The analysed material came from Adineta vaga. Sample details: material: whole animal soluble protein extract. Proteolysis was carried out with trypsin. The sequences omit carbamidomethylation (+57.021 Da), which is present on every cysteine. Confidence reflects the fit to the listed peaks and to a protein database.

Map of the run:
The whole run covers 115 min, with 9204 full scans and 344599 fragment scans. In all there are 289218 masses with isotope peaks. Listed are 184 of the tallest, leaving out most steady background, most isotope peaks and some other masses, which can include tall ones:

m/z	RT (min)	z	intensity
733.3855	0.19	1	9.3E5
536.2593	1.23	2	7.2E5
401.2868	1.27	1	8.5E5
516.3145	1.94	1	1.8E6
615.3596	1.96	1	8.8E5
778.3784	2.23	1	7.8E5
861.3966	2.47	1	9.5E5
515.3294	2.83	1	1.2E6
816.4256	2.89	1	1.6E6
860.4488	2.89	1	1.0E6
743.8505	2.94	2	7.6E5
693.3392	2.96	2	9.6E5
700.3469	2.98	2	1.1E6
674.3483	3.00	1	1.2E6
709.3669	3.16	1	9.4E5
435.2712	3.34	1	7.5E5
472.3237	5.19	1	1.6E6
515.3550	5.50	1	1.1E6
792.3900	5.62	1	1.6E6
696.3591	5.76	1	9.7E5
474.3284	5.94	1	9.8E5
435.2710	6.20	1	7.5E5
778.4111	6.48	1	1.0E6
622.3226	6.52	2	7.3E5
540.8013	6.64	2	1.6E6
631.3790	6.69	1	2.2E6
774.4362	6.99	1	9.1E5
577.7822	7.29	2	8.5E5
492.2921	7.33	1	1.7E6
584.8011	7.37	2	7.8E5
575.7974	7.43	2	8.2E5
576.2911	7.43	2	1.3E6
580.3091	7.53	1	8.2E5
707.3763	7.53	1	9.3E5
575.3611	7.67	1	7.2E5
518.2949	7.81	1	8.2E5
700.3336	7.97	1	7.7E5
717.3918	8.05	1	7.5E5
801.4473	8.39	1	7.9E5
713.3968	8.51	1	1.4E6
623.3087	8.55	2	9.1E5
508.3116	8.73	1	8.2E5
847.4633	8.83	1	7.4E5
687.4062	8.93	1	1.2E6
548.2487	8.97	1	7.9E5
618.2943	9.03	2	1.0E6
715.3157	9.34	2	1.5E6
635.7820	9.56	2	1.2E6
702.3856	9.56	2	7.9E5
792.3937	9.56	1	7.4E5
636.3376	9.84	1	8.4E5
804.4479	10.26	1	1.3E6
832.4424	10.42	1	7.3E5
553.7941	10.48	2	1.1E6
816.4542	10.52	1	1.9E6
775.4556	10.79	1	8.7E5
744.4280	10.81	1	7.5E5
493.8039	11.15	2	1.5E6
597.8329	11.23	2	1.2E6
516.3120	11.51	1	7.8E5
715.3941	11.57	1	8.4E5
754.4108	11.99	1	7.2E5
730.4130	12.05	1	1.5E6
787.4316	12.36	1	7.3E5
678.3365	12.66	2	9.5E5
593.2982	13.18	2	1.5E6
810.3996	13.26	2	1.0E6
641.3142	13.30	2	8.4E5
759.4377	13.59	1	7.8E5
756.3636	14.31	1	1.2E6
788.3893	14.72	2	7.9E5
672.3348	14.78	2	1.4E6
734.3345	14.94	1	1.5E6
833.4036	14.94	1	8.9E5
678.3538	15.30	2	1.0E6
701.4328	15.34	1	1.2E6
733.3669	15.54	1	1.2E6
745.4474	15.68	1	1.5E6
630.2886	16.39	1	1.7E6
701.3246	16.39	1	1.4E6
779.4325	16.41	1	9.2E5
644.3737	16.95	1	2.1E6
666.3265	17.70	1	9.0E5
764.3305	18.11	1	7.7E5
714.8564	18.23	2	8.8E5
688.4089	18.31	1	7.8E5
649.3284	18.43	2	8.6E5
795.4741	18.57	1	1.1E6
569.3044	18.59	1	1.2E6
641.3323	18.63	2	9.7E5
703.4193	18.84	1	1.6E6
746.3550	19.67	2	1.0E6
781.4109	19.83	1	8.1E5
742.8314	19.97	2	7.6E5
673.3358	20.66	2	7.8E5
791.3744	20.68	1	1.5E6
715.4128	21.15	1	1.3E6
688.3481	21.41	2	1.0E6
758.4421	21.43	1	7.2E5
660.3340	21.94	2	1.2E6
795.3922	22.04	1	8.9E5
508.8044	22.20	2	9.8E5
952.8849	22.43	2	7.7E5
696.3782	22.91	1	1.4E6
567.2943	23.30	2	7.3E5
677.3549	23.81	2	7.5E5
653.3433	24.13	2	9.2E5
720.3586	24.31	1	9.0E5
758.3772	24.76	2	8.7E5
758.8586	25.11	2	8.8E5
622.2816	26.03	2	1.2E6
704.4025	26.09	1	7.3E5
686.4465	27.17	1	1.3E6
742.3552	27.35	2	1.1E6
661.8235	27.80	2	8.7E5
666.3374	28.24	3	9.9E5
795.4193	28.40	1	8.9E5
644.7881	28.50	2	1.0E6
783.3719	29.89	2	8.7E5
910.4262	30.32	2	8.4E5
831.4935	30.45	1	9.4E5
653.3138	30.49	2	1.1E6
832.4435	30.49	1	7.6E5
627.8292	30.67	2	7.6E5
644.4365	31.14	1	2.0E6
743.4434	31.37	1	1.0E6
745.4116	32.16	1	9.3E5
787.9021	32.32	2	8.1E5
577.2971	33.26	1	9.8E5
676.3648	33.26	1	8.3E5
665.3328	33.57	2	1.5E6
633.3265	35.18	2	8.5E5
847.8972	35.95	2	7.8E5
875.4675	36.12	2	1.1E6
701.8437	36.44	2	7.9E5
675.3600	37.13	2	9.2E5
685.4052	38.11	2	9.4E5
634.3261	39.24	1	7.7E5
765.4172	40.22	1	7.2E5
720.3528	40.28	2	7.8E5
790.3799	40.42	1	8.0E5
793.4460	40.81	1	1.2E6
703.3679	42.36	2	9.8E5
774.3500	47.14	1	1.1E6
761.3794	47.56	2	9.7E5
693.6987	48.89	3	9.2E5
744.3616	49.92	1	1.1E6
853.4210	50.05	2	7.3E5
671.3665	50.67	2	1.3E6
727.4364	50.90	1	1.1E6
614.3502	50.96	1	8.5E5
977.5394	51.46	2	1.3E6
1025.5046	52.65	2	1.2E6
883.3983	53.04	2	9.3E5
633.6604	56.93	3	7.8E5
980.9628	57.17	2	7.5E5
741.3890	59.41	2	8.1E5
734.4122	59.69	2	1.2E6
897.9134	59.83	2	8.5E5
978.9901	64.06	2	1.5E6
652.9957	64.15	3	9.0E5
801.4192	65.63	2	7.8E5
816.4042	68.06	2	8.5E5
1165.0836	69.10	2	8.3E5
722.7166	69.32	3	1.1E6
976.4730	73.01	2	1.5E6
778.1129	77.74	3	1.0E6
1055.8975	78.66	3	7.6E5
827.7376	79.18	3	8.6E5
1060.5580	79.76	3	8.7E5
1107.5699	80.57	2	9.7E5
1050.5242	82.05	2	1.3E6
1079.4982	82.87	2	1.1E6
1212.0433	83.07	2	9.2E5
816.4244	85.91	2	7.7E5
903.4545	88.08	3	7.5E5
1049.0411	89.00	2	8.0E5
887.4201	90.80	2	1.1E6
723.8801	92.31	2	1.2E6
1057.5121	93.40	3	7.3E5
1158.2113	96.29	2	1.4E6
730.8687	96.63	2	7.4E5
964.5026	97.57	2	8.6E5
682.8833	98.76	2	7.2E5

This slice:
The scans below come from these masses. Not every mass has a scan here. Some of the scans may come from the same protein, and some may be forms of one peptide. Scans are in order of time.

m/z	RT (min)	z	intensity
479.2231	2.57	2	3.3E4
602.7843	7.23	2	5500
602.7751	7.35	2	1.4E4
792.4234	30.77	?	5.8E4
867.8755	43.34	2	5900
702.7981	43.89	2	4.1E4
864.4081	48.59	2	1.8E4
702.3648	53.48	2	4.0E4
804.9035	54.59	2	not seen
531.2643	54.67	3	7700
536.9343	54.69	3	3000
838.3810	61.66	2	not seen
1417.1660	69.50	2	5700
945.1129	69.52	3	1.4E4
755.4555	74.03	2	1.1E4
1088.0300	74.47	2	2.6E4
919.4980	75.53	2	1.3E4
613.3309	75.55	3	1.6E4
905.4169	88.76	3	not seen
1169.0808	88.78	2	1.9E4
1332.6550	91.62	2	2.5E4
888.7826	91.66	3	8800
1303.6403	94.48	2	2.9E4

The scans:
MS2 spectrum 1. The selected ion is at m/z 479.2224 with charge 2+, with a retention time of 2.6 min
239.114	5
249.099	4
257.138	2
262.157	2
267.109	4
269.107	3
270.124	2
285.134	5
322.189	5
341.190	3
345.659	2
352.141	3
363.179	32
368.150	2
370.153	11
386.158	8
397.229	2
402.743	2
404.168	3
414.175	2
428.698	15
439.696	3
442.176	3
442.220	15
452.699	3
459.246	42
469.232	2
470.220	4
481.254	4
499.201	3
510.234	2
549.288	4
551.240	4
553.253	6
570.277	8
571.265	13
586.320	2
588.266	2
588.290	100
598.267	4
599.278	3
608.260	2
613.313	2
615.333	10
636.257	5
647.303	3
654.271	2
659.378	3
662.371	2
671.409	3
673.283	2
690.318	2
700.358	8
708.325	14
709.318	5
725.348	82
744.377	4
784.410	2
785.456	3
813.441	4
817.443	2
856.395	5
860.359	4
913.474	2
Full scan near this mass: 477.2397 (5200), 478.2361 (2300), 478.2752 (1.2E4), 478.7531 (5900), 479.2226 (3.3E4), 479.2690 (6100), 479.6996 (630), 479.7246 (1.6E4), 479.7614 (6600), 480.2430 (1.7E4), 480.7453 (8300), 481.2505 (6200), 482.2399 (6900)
Ions assigned: y2 +FR = 322.19; y3 +H = 459.25; y4 +E = 588.29; y5 +H = 725.35; y5^2 = 363.18; y6 +M = 856.40; y6^2 = 428.70; b3 +TMH = 370.15; b4 +E = 499.20; b5 +H = 636.26; y3-17 = 442.22; y4-18 = 570.28; y4-17 = 571.27; y5-17 = 708.33; b3-18 = 352.14; a5 = 608.26; prec-18^2 = 470.22; HE-28 internal = 239.11; HE-18 internal = 249.10; HF-28 internal = 257.14; HE internal = 267.11; MH internal = 269.11; HF internal = 285.13; HEH-18 internal = 386.16; HEH internal = 404.17; EHF internal = 414.18; HEHF internal = 551.24
Candidate peptides:
#1 TMHEHFR | 0.99
Protein: Glycoside hydrolase family 88 protein (EDS130_LOCUS1799, A0A813P5T0, Adineta ricciae)

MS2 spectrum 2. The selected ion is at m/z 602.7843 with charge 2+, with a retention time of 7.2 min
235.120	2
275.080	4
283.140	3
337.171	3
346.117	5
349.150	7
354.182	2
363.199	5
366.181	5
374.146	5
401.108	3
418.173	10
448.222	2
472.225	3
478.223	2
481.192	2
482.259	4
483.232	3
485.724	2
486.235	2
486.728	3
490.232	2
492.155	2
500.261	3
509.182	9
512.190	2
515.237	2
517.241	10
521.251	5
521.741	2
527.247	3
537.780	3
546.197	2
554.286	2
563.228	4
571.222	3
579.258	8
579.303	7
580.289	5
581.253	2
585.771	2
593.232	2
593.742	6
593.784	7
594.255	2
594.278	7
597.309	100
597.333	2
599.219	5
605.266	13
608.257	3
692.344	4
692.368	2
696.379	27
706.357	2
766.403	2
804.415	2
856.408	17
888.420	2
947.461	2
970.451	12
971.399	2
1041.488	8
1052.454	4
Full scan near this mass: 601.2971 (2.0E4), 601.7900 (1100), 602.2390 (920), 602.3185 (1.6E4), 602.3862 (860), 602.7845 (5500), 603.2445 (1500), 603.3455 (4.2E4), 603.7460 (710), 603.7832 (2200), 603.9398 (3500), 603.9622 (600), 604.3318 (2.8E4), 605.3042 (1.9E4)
Ions assigned: y3 +TSR = 363.20; y4 +H = 500.26; y5 +P = 597.31; y6 +V = 696.38; y7 +C = 856.41; y8 +N = 970.45; y8^2 = 485.72; y9 +A = 1041.49; y9^2 = 521.25; b3 +YAN = 349.15; b4 +C = 509.18; b5 +V = 608.26; y4-17 = 483.23; y5-18 = 579.30; y5-17 = 580.29; b4-17 = 492.16; PH internal = 235.12; NC internal = 275.08; ANC internal = 346.12; NCV internal = 374.15
Candidate peptides:
#1 YANCVPHTSR | 0.99
Protein: Uncharacterized protein (EDS130_LOCUS21721, A0A814RH87, Adineta ricciae)

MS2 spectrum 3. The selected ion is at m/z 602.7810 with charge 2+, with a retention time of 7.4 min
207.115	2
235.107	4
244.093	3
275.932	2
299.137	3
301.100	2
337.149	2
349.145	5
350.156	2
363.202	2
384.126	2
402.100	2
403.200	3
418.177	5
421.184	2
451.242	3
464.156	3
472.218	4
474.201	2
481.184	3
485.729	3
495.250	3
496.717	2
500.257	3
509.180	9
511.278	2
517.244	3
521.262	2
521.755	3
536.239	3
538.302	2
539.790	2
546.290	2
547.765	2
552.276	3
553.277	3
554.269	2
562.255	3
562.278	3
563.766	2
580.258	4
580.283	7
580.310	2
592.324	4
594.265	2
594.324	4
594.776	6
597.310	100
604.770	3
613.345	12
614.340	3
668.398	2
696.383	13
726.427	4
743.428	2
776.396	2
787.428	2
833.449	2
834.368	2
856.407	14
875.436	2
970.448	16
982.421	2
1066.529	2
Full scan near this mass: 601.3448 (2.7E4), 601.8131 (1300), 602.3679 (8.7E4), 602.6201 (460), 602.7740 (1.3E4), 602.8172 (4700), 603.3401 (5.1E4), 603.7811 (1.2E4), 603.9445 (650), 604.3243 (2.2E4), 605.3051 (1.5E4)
Same precursor as scan 2 and at about the same time. Recurring here: scan 2's b4, y3, y4, y5, y6, y7, y8 and y8^2.
Ions assigned: y3 +TSR = 363.20; y4 +H = 500.26; y5 +P = 597.31; y6 +V = 696.38; y7 +C = 856.41; y8 +N = 970.45; y8^2 = 485.73; b2 +YA = 235.11; b3 +N = 349.15; b4 +C = 509.18; y5-17 = 580.28; a2 = 207.12; a4 = 481.18; prec-17^2 = 594.27
Candidate peptides:
#1 YANCVPHTSR | 0.99
Protein: Uncharacterized protein (EDS130_LOCUS21721, A0A814RH87, Adineta ricciae)

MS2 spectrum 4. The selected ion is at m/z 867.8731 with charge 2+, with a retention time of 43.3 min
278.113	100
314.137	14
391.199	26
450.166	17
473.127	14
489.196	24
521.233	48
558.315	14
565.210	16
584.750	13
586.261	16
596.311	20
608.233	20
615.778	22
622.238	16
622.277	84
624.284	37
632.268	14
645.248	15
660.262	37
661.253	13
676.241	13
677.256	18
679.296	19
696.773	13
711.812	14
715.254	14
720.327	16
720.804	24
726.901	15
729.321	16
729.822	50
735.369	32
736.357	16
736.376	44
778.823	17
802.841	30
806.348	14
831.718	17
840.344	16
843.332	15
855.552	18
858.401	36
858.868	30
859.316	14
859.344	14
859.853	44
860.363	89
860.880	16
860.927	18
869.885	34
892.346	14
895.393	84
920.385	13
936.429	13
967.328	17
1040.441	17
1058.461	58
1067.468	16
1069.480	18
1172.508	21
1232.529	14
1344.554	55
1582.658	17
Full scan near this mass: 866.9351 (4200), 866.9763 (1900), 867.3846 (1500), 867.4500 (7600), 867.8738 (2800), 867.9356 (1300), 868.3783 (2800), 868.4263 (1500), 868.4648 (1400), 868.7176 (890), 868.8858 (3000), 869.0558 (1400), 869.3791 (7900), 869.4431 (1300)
Ions assigned: y5 = 521.23; y6 +T = 622.28; y7 +L = 735.37; y8 +C = 895.39; y9 +Y = 1058.46; y10 +N = 1172.51; y12 +DG = 1344.55; y13^2 +I = 729.32; b2 +YN = 278.11; b3 +I = 391.20; b7 = 840.34; y9-18 = 1040.44; y13-18^2 = 720.33; y13-17^2 = 720.80; b4-17 = 489.20; b6-17 = 660.26; prec-18^2 = 858.87; prec-17^2 = 859.34; DGNY internal = 450.17
Candidate peptides:
#1 YNIDGNYCLTSGSDR | 0.99
Protein: AP complex subunit beta (XAT740_LOCUS27647, A0A815BT83, Adineta ricciae)

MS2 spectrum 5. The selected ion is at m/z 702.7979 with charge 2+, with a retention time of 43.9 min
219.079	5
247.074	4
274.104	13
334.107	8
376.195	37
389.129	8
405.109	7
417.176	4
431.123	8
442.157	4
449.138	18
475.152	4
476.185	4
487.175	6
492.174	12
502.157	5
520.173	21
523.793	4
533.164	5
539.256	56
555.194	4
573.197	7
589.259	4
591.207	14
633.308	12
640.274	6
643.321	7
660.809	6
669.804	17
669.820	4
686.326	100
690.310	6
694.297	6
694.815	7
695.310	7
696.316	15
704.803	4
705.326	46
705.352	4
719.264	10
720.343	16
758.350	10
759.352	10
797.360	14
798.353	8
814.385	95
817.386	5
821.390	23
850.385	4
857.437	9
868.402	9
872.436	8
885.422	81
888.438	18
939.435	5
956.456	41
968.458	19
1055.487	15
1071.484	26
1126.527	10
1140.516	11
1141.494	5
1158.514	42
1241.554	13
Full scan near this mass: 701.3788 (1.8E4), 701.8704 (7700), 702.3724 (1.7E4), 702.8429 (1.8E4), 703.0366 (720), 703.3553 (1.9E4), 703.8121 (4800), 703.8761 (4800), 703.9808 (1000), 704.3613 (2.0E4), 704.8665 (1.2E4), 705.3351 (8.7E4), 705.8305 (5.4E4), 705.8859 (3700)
Ions assigned: y3 +SNR = 376.20; y4 +Y = 539.26; y5 +F = 686.33; y6 +Q = 814.39; y7 +A = 885.42; y8 +A = 956.46; y9 +D = 1071.48; y10 +S = 1158.51; b2 +DM = 247.07; b3 +S = 334.11; b4 +D = 449.14; b5 +A = 520.17; b6 +A = 591.21; b7 +Q = 719.26; y6-17 = 797.36; y7-17 = 868.40; y8-17 = 939.44; y10-18 = 1140.52; y10-17 = 1141.49; b4-18 = 431.12; b5-18 = 502.16; b6-18 = 573.20; a2 = 219.08; a5 = 492.17; SDA internal = 274.10
Candidate peptides:
#1 DMSDAAQFYSNR | 0.99
Protein: Adenylyl cyclase-associated protein (EDS130_LOCUS8914, A0A813YFL7, Adineta ricciae)

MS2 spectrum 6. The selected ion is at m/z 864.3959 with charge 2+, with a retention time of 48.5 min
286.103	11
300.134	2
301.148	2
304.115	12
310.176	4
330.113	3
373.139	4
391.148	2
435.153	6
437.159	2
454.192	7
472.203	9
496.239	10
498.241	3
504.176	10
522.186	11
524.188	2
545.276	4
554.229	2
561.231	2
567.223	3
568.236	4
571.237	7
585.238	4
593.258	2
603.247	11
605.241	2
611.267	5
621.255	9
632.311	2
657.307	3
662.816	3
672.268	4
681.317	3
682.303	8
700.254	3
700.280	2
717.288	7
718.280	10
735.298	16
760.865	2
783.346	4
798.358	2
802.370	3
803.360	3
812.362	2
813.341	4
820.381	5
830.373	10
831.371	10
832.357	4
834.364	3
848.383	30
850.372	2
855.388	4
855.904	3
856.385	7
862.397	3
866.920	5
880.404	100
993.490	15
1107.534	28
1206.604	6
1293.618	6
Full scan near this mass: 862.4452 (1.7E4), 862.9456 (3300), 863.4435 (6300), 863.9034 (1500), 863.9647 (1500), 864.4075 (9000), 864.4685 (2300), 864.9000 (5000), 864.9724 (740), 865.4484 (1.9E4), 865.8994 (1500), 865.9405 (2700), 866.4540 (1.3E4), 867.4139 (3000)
Ions assigned: y2 +YK = 310.18; y4 +GE = 496.24; y5 +D = 611.27; y11 = 1206.60; b3 +SSE = 304.12; b4 +M = 435.15; b5 +S = 522.19; b8 +INI = 862.40; y5-18 = 593.26; y8-18 = 848.38; y15-17^2 = 812.36; b3-18 = 286.10; b5-18 = 504.18; prec-18^2 = 855.39
Candidate peptides:
#1 SSEMSINIPTGDGEYK | 0.90
Protein: Adenylyl cyclase-associated protein (EDS130_LOCUS8914, A0A813YFL7, Adineta ricciae)

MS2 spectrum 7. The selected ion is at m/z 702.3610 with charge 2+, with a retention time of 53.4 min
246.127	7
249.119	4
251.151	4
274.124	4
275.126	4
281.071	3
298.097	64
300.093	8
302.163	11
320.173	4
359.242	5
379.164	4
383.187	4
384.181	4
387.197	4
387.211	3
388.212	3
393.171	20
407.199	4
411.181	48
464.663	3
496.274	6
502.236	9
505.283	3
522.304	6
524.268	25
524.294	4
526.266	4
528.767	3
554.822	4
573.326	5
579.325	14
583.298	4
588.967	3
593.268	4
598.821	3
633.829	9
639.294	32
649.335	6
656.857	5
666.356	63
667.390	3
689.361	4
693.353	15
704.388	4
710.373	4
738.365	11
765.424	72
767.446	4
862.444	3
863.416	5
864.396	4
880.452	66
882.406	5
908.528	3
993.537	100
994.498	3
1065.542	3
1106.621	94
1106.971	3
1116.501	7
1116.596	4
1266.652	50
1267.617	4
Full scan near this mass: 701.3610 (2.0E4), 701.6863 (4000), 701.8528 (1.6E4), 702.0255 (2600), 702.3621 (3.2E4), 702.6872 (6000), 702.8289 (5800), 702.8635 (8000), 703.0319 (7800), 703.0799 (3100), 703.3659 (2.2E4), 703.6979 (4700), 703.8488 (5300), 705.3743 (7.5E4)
Ions assigned: y3 +AIR = 359.24; y4 +Y = 522.30; y5 +G = 579.33; y6 +S = 666.36; y7 +V = 765.42; y8 +D = 880.45; y9 +L = 993.54; y10 +I = 1106.62; y11 +C = 1266.65; y11^2 = 633.83; b2 +HC = 298.10; b3 +I = 411.18; b4 +L = 524.27; b5 +D = 639.29; b6 +V = 738.37; y4-17 = 505.28; y6-17 = 649.34; y8-18 = 862.44; b3-18 = 393.17; b8-18 = 864.40; a3 = 383.19; a4 = 496.27; prec-18^2 = 693.35; CI-28 internal = 246.13; CI internal = 274.12; SGYA internal = 379.16; CILD internal = 502.24
Candidate peptides:
#1 HCILDVSGYAIR | 0.99
Protein: Uncharacterized protein (EDS130_LOCUS21721, A0A814RH87, Adineta ricciae)

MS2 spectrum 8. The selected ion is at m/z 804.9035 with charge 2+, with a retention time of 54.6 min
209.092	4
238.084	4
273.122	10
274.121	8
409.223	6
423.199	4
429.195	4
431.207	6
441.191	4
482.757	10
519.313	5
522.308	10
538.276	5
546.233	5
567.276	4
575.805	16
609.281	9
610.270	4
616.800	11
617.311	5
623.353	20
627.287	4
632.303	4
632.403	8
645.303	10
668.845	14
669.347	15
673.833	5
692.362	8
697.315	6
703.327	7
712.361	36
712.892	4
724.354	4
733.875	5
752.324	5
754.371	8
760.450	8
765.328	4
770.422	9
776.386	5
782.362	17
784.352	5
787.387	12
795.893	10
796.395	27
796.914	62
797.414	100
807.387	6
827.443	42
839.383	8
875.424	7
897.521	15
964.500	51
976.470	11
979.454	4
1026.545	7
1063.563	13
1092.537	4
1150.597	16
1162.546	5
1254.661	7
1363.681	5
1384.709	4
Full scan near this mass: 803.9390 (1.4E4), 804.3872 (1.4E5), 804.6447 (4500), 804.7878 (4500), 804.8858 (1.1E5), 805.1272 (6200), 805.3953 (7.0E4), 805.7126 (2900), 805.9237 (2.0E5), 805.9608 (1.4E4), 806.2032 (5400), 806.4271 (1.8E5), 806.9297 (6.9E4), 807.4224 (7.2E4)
Ions assigned: y3 +AYR = 409.22; y4 +I = 522.31; y5 +T = 623.35; y6 +F = 770.42; y7 +G = 827.44; y8 +H = 964.50; y8^2 = 482.76; y9 +V = 1063.56; y10 +S = 1150.60; y10^2 = 575.81; y11^2 +W = 668.85; y12^2 +S = 712.36; y13^2 +Q = 776.39; b3 +GQS = 273.12; b5 +WS = 546.23; b6 +V = 645.30; b7 +H = 782.36; b8 +G = 839.38; b4-18 = 441.19; b6-18 = 627.29; b7-17 = 765.33; a7 = 754.37; prec-18^2 = 795.89; prec-17^2 = 796.40; SW internal = 274.12; y11^2 isotope = 669.35
Candidate peptides:
#1 GQSWSVHGFTIAYR | 0.99
Protein: Glycoside hydrolase family 88 protein (EDS130_LOCUS1799, A0A813P5T0, Adineta ricciae)
Probable co-eluting peptide: GWTTWTTAAVDNER, charge 2, m/z 804.38; its peaks: y5 = 632.30; y8 = 875.42; y9 = 976.47; y10 = 1162.55

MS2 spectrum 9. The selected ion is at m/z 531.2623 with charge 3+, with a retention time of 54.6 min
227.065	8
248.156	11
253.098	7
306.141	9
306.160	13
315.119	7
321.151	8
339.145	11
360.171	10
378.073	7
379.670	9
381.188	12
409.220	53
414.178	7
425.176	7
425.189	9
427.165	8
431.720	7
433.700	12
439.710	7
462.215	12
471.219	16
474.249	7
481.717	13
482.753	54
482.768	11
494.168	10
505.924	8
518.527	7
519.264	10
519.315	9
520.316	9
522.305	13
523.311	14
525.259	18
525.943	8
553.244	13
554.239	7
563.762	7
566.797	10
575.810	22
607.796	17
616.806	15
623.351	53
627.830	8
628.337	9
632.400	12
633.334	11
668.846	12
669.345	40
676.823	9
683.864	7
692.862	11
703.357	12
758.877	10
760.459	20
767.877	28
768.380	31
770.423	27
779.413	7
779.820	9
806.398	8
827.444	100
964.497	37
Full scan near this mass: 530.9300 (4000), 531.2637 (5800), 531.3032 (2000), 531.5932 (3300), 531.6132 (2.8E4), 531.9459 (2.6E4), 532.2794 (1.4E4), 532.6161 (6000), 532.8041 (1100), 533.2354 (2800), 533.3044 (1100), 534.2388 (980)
Relative to scan 8, the neutral mass is about 17.03 Da lighter. Recurring here: that scan's y4, y5, y6, y7, y8, y8^2, y10^2 and y11^2. Moved by the same mass, divided by the ion's charge: that scan's y13^2 to 767.88.
Ions assigned: y3 +AYR = 409.22; y4 +I = 522.31; y5 +T = 623.35; y6 +F = 770.42; y7 +G = 827.44; y8 +H = 964.50; y8^2 = 482.75; y10^2 +SV = 575.81; y11^2 +W = 668.85; y13^2 +Q[Ammonia-loss]S = 767.88; y2-17 = 321.15; y10-18^2 = 566.80; y12-18^2 = 703.36; y13-18^2 = 758.88; prec-18^3 = 525.26; SVHG internal = 381.19; y13^2 isotope = 768.38
Candidate peptides:
#1 GQ[Ammonia-loss]SWSVHGFTIAYR | 0.70
Protein: Glycoside hydrolase family 88 protein (EDS130_LOCUS1799, A0A813P5T0, Adineta ricciae), if the peptide is right

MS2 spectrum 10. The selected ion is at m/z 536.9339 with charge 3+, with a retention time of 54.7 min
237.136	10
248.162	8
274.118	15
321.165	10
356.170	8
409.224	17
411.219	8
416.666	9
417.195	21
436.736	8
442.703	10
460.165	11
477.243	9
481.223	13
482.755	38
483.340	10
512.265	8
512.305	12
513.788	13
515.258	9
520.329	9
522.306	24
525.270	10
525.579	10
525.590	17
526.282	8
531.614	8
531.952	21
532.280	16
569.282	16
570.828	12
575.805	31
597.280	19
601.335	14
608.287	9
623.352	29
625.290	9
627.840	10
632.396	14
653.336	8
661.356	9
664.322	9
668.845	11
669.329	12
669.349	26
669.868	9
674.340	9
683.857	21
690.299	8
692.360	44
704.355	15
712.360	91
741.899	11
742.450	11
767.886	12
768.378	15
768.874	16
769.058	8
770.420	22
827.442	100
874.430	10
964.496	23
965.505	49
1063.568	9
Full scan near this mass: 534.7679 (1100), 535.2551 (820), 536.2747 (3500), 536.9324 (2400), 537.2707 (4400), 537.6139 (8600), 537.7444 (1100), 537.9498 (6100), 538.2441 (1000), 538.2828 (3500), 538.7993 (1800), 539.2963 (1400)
Same neutral mass as scan 8, in a different charge state and at about the same time. Shared peaks include scan 8's y6, y7, y8, y8^2, y9, y10^2, y11^2 and y12^2.
Ions assigned: y3 +AYR = 409.22; y4 +I = 522.31; y5 +T = 623.35; y6 +F = 770.42; y7 +G = 827.44; y8 +H = 964.50; y8^2 = 482.76; y9 +V = 1063.57; y10^2 +S = 575.81; y11^2 +W = 668.85; y12^2 +S = 712.36
Candidate peptides:
#1 GQSWSVHGFTIAYR | 0.99
Protein: Glycoside hydrolase family 88 protein (EDS130_LOCUS1799, A0A813P5T0, Adineta ricciae)

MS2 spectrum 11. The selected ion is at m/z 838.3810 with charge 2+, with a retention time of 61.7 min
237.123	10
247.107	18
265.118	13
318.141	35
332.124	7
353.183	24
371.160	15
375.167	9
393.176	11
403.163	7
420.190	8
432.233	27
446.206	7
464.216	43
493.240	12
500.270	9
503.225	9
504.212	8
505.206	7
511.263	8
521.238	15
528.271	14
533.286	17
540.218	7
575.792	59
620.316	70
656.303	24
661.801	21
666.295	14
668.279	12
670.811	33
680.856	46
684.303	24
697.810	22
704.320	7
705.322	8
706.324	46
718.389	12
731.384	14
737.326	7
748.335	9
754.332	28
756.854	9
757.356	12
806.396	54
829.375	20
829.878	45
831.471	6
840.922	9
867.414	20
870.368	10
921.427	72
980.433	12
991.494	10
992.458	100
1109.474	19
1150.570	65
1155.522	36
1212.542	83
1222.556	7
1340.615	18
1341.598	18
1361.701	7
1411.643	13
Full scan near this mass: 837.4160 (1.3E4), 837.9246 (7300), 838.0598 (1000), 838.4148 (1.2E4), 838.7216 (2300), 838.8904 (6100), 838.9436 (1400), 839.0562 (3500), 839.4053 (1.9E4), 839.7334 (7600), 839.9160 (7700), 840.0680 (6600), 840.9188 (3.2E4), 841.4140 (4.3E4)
Ions assigned: y3 +WAR = 432.23; y4 +T = 533.29; y5 +S = 620.32; y6 +W = 806.40; y7 +D = 921.43; y8 +A = 992.46; y9 +Y = 1155.52; y10 +G = 1212.54; y11 +Q = 1340.62; y11^2 = 670.81; y12 +A = 1411.64; y12^2 = 706.32; y13^2 +T = 756.85; b2 +YT = 265.12; b4 +AQ = 464.22; b5 +G = 521.24; b6 +Y = 684.30; b8 +AD = 870.37; y11-18^2 = 661.80; y12-17^2 = 697.81; y13-17^2 = 748.34; b2-18 = 247.11; b3-18 = 318.14; b4-18 = 446.21; b5-18 = 503.23; b5-17 = 504.21; b6-18 = 666.30; b7-18 = 737.33; a2 = 237.12; a5 = 493.24; a6 = 656.30; prec-18^2 = 829.38; prec-17^2 = 829.88; WST internal = 375.17; AQGY internal = 420.19; y13^2 isotope = 757.36
Candidate peptides:
#1 YTAQGYADWSTWAR | 0.99
Protein: Glycoside hydrolase family 88 protein (EDS130_LOCUS1799, A0A813P5T0, Adineta ricciae)

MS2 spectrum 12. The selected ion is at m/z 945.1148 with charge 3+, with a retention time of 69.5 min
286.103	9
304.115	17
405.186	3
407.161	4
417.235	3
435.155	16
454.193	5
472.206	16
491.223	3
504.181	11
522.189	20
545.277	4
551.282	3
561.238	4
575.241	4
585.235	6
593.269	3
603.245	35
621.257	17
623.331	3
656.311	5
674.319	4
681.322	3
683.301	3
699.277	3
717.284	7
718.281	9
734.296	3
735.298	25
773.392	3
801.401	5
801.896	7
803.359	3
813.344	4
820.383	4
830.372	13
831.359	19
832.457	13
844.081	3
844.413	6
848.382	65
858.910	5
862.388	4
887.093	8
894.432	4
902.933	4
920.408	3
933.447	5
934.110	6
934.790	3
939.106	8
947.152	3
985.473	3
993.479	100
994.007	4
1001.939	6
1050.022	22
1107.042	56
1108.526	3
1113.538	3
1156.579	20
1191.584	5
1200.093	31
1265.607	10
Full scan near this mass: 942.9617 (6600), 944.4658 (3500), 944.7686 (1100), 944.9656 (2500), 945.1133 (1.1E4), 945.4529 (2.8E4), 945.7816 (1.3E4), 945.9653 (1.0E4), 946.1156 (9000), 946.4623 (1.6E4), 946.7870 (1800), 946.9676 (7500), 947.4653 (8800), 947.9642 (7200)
Against scan 6, this peptide measures about 1105.55 Da heavier. Recurring here: scan 6's b3, b4 and b5.
Ions assigned: y4 = 551.28; y7 +PIA = 832.46; y13^2 = 801.40; y14^2 +D = 858.91; y20^2 = 1156.58; y21^2 +S = 1200.09; y22^2 +M = 1265.61; y22^3 = 844.08; y23^3 +E = 887.09; b3 +SSE = 304.12; b4 +M = 435.16; b5 +S = 522.19; y21-17^2 = 1191.58; b3-18 = 286.10; b5-18 = 504.18; a4 = 407.16; prec-18^3 = 939.11; y13^2 isotope = 801.90; y22^3 isotope = 844.41
Candidate peptides:
#1 SSEMSINIPTGDGEYKEYPIAEQFK | 0.90
Protein: Adenylyl cyclase-associated protein (EDS130_LOCUS8914, A0A813YFL7, Adineta ricciae)

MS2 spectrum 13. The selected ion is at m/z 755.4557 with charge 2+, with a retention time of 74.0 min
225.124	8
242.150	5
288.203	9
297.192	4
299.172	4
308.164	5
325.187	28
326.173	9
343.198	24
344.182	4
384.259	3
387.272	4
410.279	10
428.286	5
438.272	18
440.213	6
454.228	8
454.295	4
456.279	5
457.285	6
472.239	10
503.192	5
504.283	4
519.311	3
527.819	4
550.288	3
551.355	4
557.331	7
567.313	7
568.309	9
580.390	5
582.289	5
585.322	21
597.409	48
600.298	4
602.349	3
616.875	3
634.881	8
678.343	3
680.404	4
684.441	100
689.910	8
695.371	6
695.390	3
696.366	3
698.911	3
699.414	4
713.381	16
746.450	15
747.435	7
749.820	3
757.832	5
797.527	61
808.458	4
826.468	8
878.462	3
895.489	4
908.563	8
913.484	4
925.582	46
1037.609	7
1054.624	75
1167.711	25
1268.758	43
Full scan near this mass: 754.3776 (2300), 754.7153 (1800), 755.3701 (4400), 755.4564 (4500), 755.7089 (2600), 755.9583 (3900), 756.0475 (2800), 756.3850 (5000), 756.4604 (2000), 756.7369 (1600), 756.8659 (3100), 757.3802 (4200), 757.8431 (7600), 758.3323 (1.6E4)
Ions assigned: y2 +LR = 288.20; y3 +V = 387.27; y5 +PL = 597.41; y6 +S = 684.44; y7 +L = 797.53; y8 +Q = 925.58; y9 +E = 1054.62; y9^2 = 527.82; y10 +I = 1167.71; y11 +T = 1268.76; y11^2 = 634.88; y12^2 +Q = 698.91; b2 +LQ = 242.15; b3 +T = 343.20; b4 +I = 456.28; b5 +E = 585.32; b6 +Q = 713.38; b7 +L = 826.47; y8-17 = 908.56; y8-18^2 = 454.30; y9-17 = 1037.61; y12-18^2 = 689.91; b2-17 = 225.12; b3-18 = 325.19; b3-17 = 326.17; b4-18 = 438.27; b5-18 = 567.31; b6-18 = 695.37; b7-18 = 808.46; b8-18 = 895.49; a4 = 428.29; a5 = 557.33; prec-18^2 = 746.45; TIE internal = 344.18; QTIE internal = 472.24; y12^2 isotope = 699.41
Candidate peptides:
#1 LQTIEQLSPLVLR | 0.99
Protein: Metallo-beta-lactamase domain-containing protein (EDS130_LOCUS15605, A0A814AVS5, Adineta ricciae)

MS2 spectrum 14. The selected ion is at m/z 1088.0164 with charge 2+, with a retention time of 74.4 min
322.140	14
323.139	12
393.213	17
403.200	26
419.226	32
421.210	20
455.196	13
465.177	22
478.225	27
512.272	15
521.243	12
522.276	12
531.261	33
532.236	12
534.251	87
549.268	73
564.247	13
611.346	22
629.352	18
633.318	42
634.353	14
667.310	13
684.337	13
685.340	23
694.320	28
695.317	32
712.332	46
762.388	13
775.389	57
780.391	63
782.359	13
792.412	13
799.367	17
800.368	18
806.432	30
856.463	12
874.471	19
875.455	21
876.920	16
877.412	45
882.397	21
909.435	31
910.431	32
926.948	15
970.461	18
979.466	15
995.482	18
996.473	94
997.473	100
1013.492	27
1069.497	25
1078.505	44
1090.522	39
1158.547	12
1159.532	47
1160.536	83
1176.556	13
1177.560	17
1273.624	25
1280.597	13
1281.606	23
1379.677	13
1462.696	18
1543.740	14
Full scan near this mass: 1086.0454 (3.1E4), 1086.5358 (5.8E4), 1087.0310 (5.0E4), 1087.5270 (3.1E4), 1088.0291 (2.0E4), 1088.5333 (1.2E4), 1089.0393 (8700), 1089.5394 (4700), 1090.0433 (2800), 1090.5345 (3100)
Ions assigned: y8 = 910.43; b3 +YAS = 322.14; b4 +V = 421.21; b5 +Q = 549.27; b6 +Y = 712.33; b7 +S = 799.37; b9 +TL = 1013.49; b10 +Y = 1176.56; b4-18 = 403.20; b5-18 = 531.26; b5-17 = 532.24; b6-18 = 694.32; b6-17 = 695.32; b8-18 = 882.40; b9-18 = 995.48; b9-17 = 996.47; b10-18 = 1158.55; b10-17 = 1159.53; a4 = 393.21; a6 = 684.34; prec-17^2 = 1078.51; a6 isotope = 685.34; b7 isotope = 800.37; b9-17 isotope = 997.47; b10-17 isotope = 1160.54; b10 isotope = 1177.56
Candidate peptides:
#1 YASVQYSTLYSEFVDSEGK with an M+2 precursor | 0.90
Protein: Glycoside hydrolase family 88 protein (EDS130_LOCUS1799, A0A813P5T0, Adineta ricciae)

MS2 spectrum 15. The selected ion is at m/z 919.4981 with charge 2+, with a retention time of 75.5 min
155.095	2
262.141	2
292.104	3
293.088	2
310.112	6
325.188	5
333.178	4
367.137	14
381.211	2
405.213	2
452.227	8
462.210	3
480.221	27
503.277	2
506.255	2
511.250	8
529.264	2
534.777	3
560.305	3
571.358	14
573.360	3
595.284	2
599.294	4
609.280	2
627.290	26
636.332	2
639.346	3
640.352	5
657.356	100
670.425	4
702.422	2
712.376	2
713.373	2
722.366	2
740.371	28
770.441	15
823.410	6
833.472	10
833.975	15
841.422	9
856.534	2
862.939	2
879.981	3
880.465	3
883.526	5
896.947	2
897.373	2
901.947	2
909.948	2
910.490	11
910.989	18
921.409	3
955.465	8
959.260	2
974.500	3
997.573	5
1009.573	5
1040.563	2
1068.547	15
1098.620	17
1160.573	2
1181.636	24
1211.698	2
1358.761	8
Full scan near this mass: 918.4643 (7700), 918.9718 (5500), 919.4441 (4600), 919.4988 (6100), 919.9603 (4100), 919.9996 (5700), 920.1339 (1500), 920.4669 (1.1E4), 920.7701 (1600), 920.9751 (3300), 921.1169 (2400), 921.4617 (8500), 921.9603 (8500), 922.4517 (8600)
Ions assigned: y2 +DK = 262.14; y3 +A = 333.18; y5 +GI = 503.28; y6 +G = 560.31; y7 +P = 657.36; y8 +I = 770.44; y9 +I = 883.53; y10 +N = 997.57; y11 +T = 1098.62; y12 +I = 1211.70; y13 +F = 1358.76; y16^2 +HGI = 833.47; b3 +GDH = 310.11; b4 +G = 367.14; b5 +I = 480.22; b6 +F = 627.29; b7 +I = 740.37; b8 +T = 841.42; b9 +N = 955.47; b10 +I = 1068.55; b10^2 = 534.78; b11 +I = 1181.64; y7-18 = 639.35; b3-18 = 292.10; b5-18 = 462.21; b6-18 = 609.28; b7-18 = 722.37; b8-18 = 823.41; a5 = 452.23; a6 = 599.29; a7 = 712.38; prec-18^2 = 910.49; prec-17^2 = 910.99; IPGG internal = 325.19; PGGIAD internal = 511.25; y16^2 isotope = 833.98
Candidate peptides:
#1 GDHGIFITNIIPGGIADK | 0.99
Protein: Uncharacterized protein (EDS130_LOCUS21721, A0A814RH87, Adineta ricciae)

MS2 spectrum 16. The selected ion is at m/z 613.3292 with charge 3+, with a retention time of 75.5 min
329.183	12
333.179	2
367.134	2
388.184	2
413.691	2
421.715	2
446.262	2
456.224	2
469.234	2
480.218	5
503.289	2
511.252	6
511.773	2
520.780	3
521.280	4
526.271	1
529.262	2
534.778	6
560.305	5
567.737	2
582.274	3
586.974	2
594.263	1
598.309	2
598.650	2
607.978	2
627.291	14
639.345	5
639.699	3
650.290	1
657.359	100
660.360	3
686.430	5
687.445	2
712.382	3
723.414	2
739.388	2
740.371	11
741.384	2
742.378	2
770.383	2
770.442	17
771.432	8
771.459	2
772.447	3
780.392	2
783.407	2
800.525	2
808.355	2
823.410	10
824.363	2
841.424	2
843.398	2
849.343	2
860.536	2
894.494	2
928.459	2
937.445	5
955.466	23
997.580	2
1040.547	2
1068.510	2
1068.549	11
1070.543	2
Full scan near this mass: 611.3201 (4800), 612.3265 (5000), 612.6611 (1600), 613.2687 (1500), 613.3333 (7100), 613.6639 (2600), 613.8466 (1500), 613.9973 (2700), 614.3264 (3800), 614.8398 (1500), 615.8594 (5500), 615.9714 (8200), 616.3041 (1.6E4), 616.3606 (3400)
Same neutral mass as scan 15, at another charge and at about the same time. Recurring here: scan 15's b8, b9, b10, b10^2, y3, y6, y7 and y8.
Ions assigned: y3 +ADK = 333.18; y4 +I = 446.26; y6 +GG = 560.31; y7 +P = 657.36; y7^2 = 329.18; y8 +I = 770.44; b4 = 367.13; b5 +I = 480.22; b6 +F = 627.29; b7 +I = 740.37; b8 +T = 841.42; b9 +N = 955.47; b10 +I = 1068.55; b10^2 = 534.78; y7-18 = 639.35; b8-18 = 823.41; b9-18^2 = 469.23; b10-17^2 = 526.27; a7 = 712.38; PGGIAD internal = 511.25
Candidate peptides:
#1 GDHGIFITNIIPGGIADK | 0.99
Protein: Uncharacterized protein (EDS130_LOCUS21721, A0A814RH87, Adineta ricciae)

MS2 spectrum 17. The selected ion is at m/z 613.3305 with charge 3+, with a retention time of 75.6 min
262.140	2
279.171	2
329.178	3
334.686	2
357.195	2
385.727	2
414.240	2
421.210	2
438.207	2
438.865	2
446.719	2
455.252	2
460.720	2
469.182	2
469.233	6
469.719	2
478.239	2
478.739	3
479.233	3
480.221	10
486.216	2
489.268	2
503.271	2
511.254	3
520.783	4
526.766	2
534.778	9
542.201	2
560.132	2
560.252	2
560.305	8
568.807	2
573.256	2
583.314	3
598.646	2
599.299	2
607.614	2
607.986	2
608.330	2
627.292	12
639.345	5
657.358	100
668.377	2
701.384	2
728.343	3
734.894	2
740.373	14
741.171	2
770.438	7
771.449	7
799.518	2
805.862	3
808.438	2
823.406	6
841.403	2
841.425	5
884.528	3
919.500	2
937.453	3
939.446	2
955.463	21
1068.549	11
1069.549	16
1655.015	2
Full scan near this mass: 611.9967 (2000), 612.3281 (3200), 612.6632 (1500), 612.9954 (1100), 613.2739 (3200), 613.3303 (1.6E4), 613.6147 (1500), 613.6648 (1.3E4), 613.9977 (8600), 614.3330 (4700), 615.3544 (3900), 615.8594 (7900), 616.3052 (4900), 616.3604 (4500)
Same precursor as scan 16 and at about the same time. The peaks in common include scan 16's b7, b8, b9, b10, b10^2, y6, y7 and y8.
Ions assigned: y2 +DK = 262.14; y6 = 560.31; y7 +P = 657.36; y8 +I = 770.44; y8^2 = 385.73; b5 = 480.22; b6 +F = 627.29; b7 +I = 740.37; b8 +T = 841.43; b8^2 = 421.21; b9 +N = 955.46; b9^2 = 478.24; b10 +I = 1068.55; b10^2 = 534.78; y7-18 = 639.35; b8-18 = 823.41; b9-18 = 937.45; b9-18^2 = 469.23; b9-17^2 = 469.72; prec^2 = 919.50; PGGIAD internal = 511.25
Candidate peptides:
#1 GDHGIFITNIIPGGIADK | 0.99
Protein: Uncharacterized protein (EDS130_LOCUS21721, A0A814RH87, Adineta ricciae)

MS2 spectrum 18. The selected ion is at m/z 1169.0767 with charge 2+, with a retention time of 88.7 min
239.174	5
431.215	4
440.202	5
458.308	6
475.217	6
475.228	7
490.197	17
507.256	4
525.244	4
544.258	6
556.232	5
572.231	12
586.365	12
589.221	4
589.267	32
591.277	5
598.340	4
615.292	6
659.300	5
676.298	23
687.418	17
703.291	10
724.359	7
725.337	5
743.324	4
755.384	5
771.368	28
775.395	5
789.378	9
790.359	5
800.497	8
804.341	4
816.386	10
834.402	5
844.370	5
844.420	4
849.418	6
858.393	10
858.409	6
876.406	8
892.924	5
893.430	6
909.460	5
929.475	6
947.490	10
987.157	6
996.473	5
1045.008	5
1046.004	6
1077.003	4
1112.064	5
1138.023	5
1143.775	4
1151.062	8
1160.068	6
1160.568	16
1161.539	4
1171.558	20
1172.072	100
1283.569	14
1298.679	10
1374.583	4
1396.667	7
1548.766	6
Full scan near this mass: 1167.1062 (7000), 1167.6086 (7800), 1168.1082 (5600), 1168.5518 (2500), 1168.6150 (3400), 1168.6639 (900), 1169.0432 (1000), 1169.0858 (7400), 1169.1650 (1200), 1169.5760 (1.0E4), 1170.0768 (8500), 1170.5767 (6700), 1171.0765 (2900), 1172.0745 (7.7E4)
Ions assigned: y4 = 458.31; y5 +Q = 586.37; y6 +T = 687.42; y7 +L = 800.50; y11 = 1298.68; y13 +SY = 1548.77; y19^2 = 1112.06; b4 = 490.20; b5 +V = 589.27; b6 +S = 676.30; b7 +L = 789.38; b8 +S = 876.41; b12 = 1374.58; b5-17 = 572.23; b7-18 = 771.37; b8-18 = 858.39; prec-18^2 = 1160.07; prec-17^2 = 1160.57; PYDV internal = 475.22
Candidate peptides:
#1 NPYDVSLSYGDYYLTQAVIR | 0.99
Protein: Glycoside hydrolase family 88 protein (EDS130_LOCUS1799, A0A813P5T0, Adineta ricciae)

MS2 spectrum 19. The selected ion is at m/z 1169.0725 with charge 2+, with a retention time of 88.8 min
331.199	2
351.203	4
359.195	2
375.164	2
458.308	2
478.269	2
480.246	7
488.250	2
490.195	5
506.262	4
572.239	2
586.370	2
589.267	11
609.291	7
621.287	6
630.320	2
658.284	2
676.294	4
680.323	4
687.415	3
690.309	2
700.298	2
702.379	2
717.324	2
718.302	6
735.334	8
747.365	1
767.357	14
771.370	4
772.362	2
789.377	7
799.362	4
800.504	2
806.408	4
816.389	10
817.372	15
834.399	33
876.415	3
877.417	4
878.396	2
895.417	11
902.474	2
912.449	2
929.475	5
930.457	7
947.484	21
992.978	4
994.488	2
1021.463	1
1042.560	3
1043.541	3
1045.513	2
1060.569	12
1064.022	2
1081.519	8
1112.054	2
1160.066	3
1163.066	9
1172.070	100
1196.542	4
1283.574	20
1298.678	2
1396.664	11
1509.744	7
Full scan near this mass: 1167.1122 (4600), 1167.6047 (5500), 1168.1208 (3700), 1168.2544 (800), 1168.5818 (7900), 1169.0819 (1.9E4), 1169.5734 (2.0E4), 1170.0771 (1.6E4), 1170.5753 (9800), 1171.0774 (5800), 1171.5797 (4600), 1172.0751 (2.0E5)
The same precursor as scan 18 and at about the same time. Recurring here: that scan's b7, b8, y4, y5, y6, y7, y11 and y19^2.
Ions assigned: y4 = 458.31; y5 +Q = 586.37; y6 +T = 687.42; y7 +L = 800.50; y11 = 1298.68; y19^2 = 1112.05; b3 +NPY = 375.16; b4 +D = 490.20; b5 +V = 589.27; b6 +S = 676.29; b7 +L = 789.38; b8 +S = 876.42; b5-17 = 572.24; b6-18 = 658.28; b7-18 = 771.37; b7-17 = 772.36; b9-18 = 1021.46; prec-18^2 = 1160.07
Candidate peptides:
#1 NPYDVSLSYGDYYLTQAVIR | 0.90
Protein: Glycoside hydrolase family 88 protein (EDS130_LOCUS1799, A0A813P5T0, Adineta ricciae)

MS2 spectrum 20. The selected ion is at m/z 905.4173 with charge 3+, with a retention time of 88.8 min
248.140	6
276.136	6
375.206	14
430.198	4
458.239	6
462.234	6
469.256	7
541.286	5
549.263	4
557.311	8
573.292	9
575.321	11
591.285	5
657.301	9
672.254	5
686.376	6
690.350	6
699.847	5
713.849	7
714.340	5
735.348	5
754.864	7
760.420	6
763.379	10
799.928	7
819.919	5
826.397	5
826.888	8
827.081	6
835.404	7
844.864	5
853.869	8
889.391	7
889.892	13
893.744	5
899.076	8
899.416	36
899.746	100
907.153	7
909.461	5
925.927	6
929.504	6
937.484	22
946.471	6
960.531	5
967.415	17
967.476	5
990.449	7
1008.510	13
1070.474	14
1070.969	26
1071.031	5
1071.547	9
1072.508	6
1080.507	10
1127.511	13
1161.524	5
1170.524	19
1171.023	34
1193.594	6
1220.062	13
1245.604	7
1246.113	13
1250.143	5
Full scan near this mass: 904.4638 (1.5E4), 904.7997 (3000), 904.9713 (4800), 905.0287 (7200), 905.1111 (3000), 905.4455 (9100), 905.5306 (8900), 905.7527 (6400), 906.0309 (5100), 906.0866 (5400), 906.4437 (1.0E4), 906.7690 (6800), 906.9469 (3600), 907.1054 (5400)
Ions assigned: no ion series assigned
Candidate peptides: none found

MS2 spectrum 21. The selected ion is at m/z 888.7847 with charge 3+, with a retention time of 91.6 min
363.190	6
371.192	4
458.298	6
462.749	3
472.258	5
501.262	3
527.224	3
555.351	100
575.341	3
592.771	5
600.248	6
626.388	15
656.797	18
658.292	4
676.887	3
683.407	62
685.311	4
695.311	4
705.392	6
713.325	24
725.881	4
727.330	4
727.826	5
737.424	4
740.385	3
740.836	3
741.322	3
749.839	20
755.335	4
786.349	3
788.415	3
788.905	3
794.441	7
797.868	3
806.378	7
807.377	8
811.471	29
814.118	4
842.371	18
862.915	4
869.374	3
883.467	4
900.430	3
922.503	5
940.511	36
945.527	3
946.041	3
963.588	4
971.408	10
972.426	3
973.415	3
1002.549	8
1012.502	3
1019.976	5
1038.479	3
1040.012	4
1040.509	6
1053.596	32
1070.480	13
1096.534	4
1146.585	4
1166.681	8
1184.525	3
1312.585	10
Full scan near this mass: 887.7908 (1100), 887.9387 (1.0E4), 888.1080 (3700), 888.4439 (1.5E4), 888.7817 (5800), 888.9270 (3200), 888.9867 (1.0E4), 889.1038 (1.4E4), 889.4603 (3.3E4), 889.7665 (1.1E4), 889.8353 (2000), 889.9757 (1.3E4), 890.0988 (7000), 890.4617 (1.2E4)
Ions assigned: y4 = 458.30; y5 +P = 555.35; y6 +A = 626.39; y7 +G = 683.41; y8 +Q = 811.47; y9 +E = 940.51; y10 +I = 1053.60; y11 +L = 1166.68; y12^2 +W = 676.89; b9 = 1070.48; b10 +N = 1184.53; b11 +Q = 1312.59; y8-17 = 794.44; y9-18 = 922.50; IEQ internal = 371.19; PNWE internal = 527.22
Candidate peptides:
#1 VSDPNWEELNQWLIEQGAPPLTK | 0.99
Protein: UDP-glycosyltransferase (JYZ213_LOCUS20968, A0A814NMH7, Adineta steineri)

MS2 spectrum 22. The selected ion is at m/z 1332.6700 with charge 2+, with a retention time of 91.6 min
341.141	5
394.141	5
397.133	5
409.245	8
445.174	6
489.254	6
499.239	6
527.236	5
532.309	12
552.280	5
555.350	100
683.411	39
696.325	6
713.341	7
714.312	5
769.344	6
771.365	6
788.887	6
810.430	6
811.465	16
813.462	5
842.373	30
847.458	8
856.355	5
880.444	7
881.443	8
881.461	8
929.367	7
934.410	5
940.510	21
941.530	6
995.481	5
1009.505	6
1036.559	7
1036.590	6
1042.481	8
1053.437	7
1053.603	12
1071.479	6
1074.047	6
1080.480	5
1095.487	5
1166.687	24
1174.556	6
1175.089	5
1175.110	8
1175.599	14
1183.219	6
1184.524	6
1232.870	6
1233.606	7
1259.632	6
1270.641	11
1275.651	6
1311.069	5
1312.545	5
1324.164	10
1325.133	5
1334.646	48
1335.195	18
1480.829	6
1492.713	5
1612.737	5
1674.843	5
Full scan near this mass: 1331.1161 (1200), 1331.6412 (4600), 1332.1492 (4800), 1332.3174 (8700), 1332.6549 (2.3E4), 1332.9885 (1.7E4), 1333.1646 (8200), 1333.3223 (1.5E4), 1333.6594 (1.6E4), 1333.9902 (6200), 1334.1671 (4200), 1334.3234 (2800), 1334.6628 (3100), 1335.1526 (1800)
The same neutral mass as scan 21, in a different charge state and at about the same time. Shared peaks include that scan's b10, y5, y7, y8, y9, y10 and y11.
Ions assigned: y5 = 555.35; y7 +GA = 683.41; y8 +Q = 811.47; y9 +E = 940.51; y10 +I = 1053.60; y11 +L = 1166.69; y13 +QW = 1480.83; b10 = 1184.52; y10-17 = 1036.56; b9-17 = 1053.44; prec-17^2 = 1324.16; PPLT internal = 409.25; WEE internal = 445.17
Candidate peptides:
#1 VSDPNWEELNQWLIEQGAPPLTK | 0.90
Protein: UDP-glycosyltransferase (JYZ213_LOCUS20968, A0A814NMH7, Adineta steineri)

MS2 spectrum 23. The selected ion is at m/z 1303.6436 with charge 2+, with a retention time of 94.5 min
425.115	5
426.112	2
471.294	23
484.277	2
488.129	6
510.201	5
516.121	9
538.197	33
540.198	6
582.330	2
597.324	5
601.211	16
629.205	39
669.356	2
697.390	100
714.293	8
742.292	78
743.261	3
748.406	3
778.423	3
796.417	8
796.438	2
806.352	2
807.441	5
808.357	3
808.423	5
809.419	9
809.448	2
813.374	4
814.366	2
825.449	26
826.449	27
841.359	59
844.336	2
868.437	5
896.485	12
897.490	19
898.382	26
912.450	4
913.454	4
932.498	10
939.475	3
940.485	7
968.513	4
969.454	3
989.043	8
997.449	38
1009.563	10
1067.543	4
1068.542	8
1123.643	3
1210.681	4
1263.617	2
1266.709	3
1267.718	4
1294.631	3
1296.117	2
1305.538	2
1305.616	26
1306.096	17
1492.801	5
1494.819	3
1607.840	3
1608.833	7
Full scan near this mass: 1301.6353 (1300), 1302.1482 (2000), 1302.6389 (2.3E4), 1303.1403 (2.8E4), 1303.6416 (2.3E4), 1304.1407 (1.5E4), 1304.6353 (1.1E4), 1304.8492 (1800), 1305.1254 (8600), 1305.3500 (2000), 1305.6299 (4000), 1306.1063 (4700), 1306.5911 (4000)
Ions assigned: no ion series assigned
Candidate peptides: none found

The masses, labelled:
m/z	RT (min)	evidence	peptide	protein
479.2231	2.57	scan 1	TMHEHFR	Glycoside hydrolase family 88 protein (A0A813P5T0)
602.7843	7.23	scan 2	YANCVPHTSR	Uncharacterized protein (A0A814RH87)
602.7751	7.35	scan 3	YANCVPHTSR	Uncharacterized protein (A0A814RH87)
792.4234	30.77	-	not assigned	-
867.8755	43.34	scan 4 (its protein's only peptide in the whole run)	YNIDGNYCLTSGSDR	AP complex subunit beta (A0A815BT83) (rests on one peptide)
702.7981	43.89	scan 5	DMSDAAQFYSNR	Adenylyl cyclase-associated protein (A0A813YFL7)
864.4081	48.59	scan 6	SSEMSINIPTGDGEYK	Adenylyl cyclase-associated protein (A0A813YFL7)
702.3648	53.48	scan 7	HCILDVSGYAIR	Uncharacterized protein (A0A814RH87)
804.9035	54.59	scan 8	GQSWSVHGFTIAYR	Glycoside hydrolase family 88 protein (A0A813P5T0)
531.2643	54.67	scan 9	GQ[Ammonia-loss]SWSVHGFTIAYR (uncertain)	Glycoside hydrolase family 88 protein (A0A813P5T0), if the peptide is right
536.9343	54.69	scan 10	GQSWSVHGFTIAYR	Glycoside hydrolase family 88 protein (A0A813P5T0)
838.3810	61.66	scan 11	YTAQGYADWSTWAR	Glycoside hydrolase family 88 protein (A0A813P5T0)
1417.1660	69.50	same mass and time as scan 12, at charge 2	SSEMSINIPTGDGEYKEYPIAEQFK	Adenylyl cyclase-associated protein (A0A813YFL7)
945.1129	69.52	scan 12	SSEMSINIPTGDGEYKEYPIAEQFK	Adenylyl cyclase-associated protein (A0A813YFL7)
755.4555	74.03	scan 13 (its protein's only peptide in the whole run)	LQTIEQLSPLVLR	Metallo-beta-lactamase domain-containing protein (A0A814AVS5) (rests on one peptide)
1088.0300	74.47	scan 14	YASVQYSTLYSEFVDSEGK with an M+2 precursor	Glycoside hydrolase family 88 protein (A0A813P5T0)
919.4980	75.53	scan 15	GDHGIFITNIIPGGIADK	Uncharacterized protein (A0A814RH87)
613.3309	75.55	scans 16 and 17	GDHGIFITNIIPGGIADK	Uncharacterized protein (A0A814RH87)
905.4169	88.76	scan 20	not assigned	-
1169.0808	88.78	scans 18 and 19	NPYDVSLSYGDYYLTQAVIR	Glycoside hydrolase family 88 protein (A0A813P5T0)
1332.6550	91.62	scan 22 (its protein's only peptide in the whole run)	VSDPNWEELNQWLIEQGAPPLTK	UDP-glycosyltransferase (A0A814NMH7) (rests on one peptide)
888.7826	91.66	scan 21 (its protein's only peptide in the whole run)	VSDPNWEELNQWLIEQGAPPLTK	UDP-glycosyltransferase (A0A814NMH7) (rests on one peptide)
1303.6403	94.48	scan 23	not assigned	-

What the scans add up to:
- Scans 1, 8, 10, 11, 14, 18 and 19: 5 peptides of Glycoside hydrolase family 88 protein (EDS130_LOCUS1799, A0A813P5T0, Adineta ricciae). These scans cover residues 25-43, 196-202, 224-251 and 366-385 of its 389 residues. Scan 9 may belong here too.
- Scans 2, 3, 7, 15, 16 and 17: 3 peptides of Uncharacterized protein (EDS130_LOCUS21721, A0A814RH87, Adineta ricciae). These scans cover residues 285-302, 672-681 and 738-749 of its 881 residues.
- Scans 5, 6 and 12: 3 peptides of Adenylyl cyclase-associated protein (EDS130_LOCUS8914, A0A813YFL7, Adineta ricciae). These scans cover residues 161-172 and 453-477 of its 496 residues.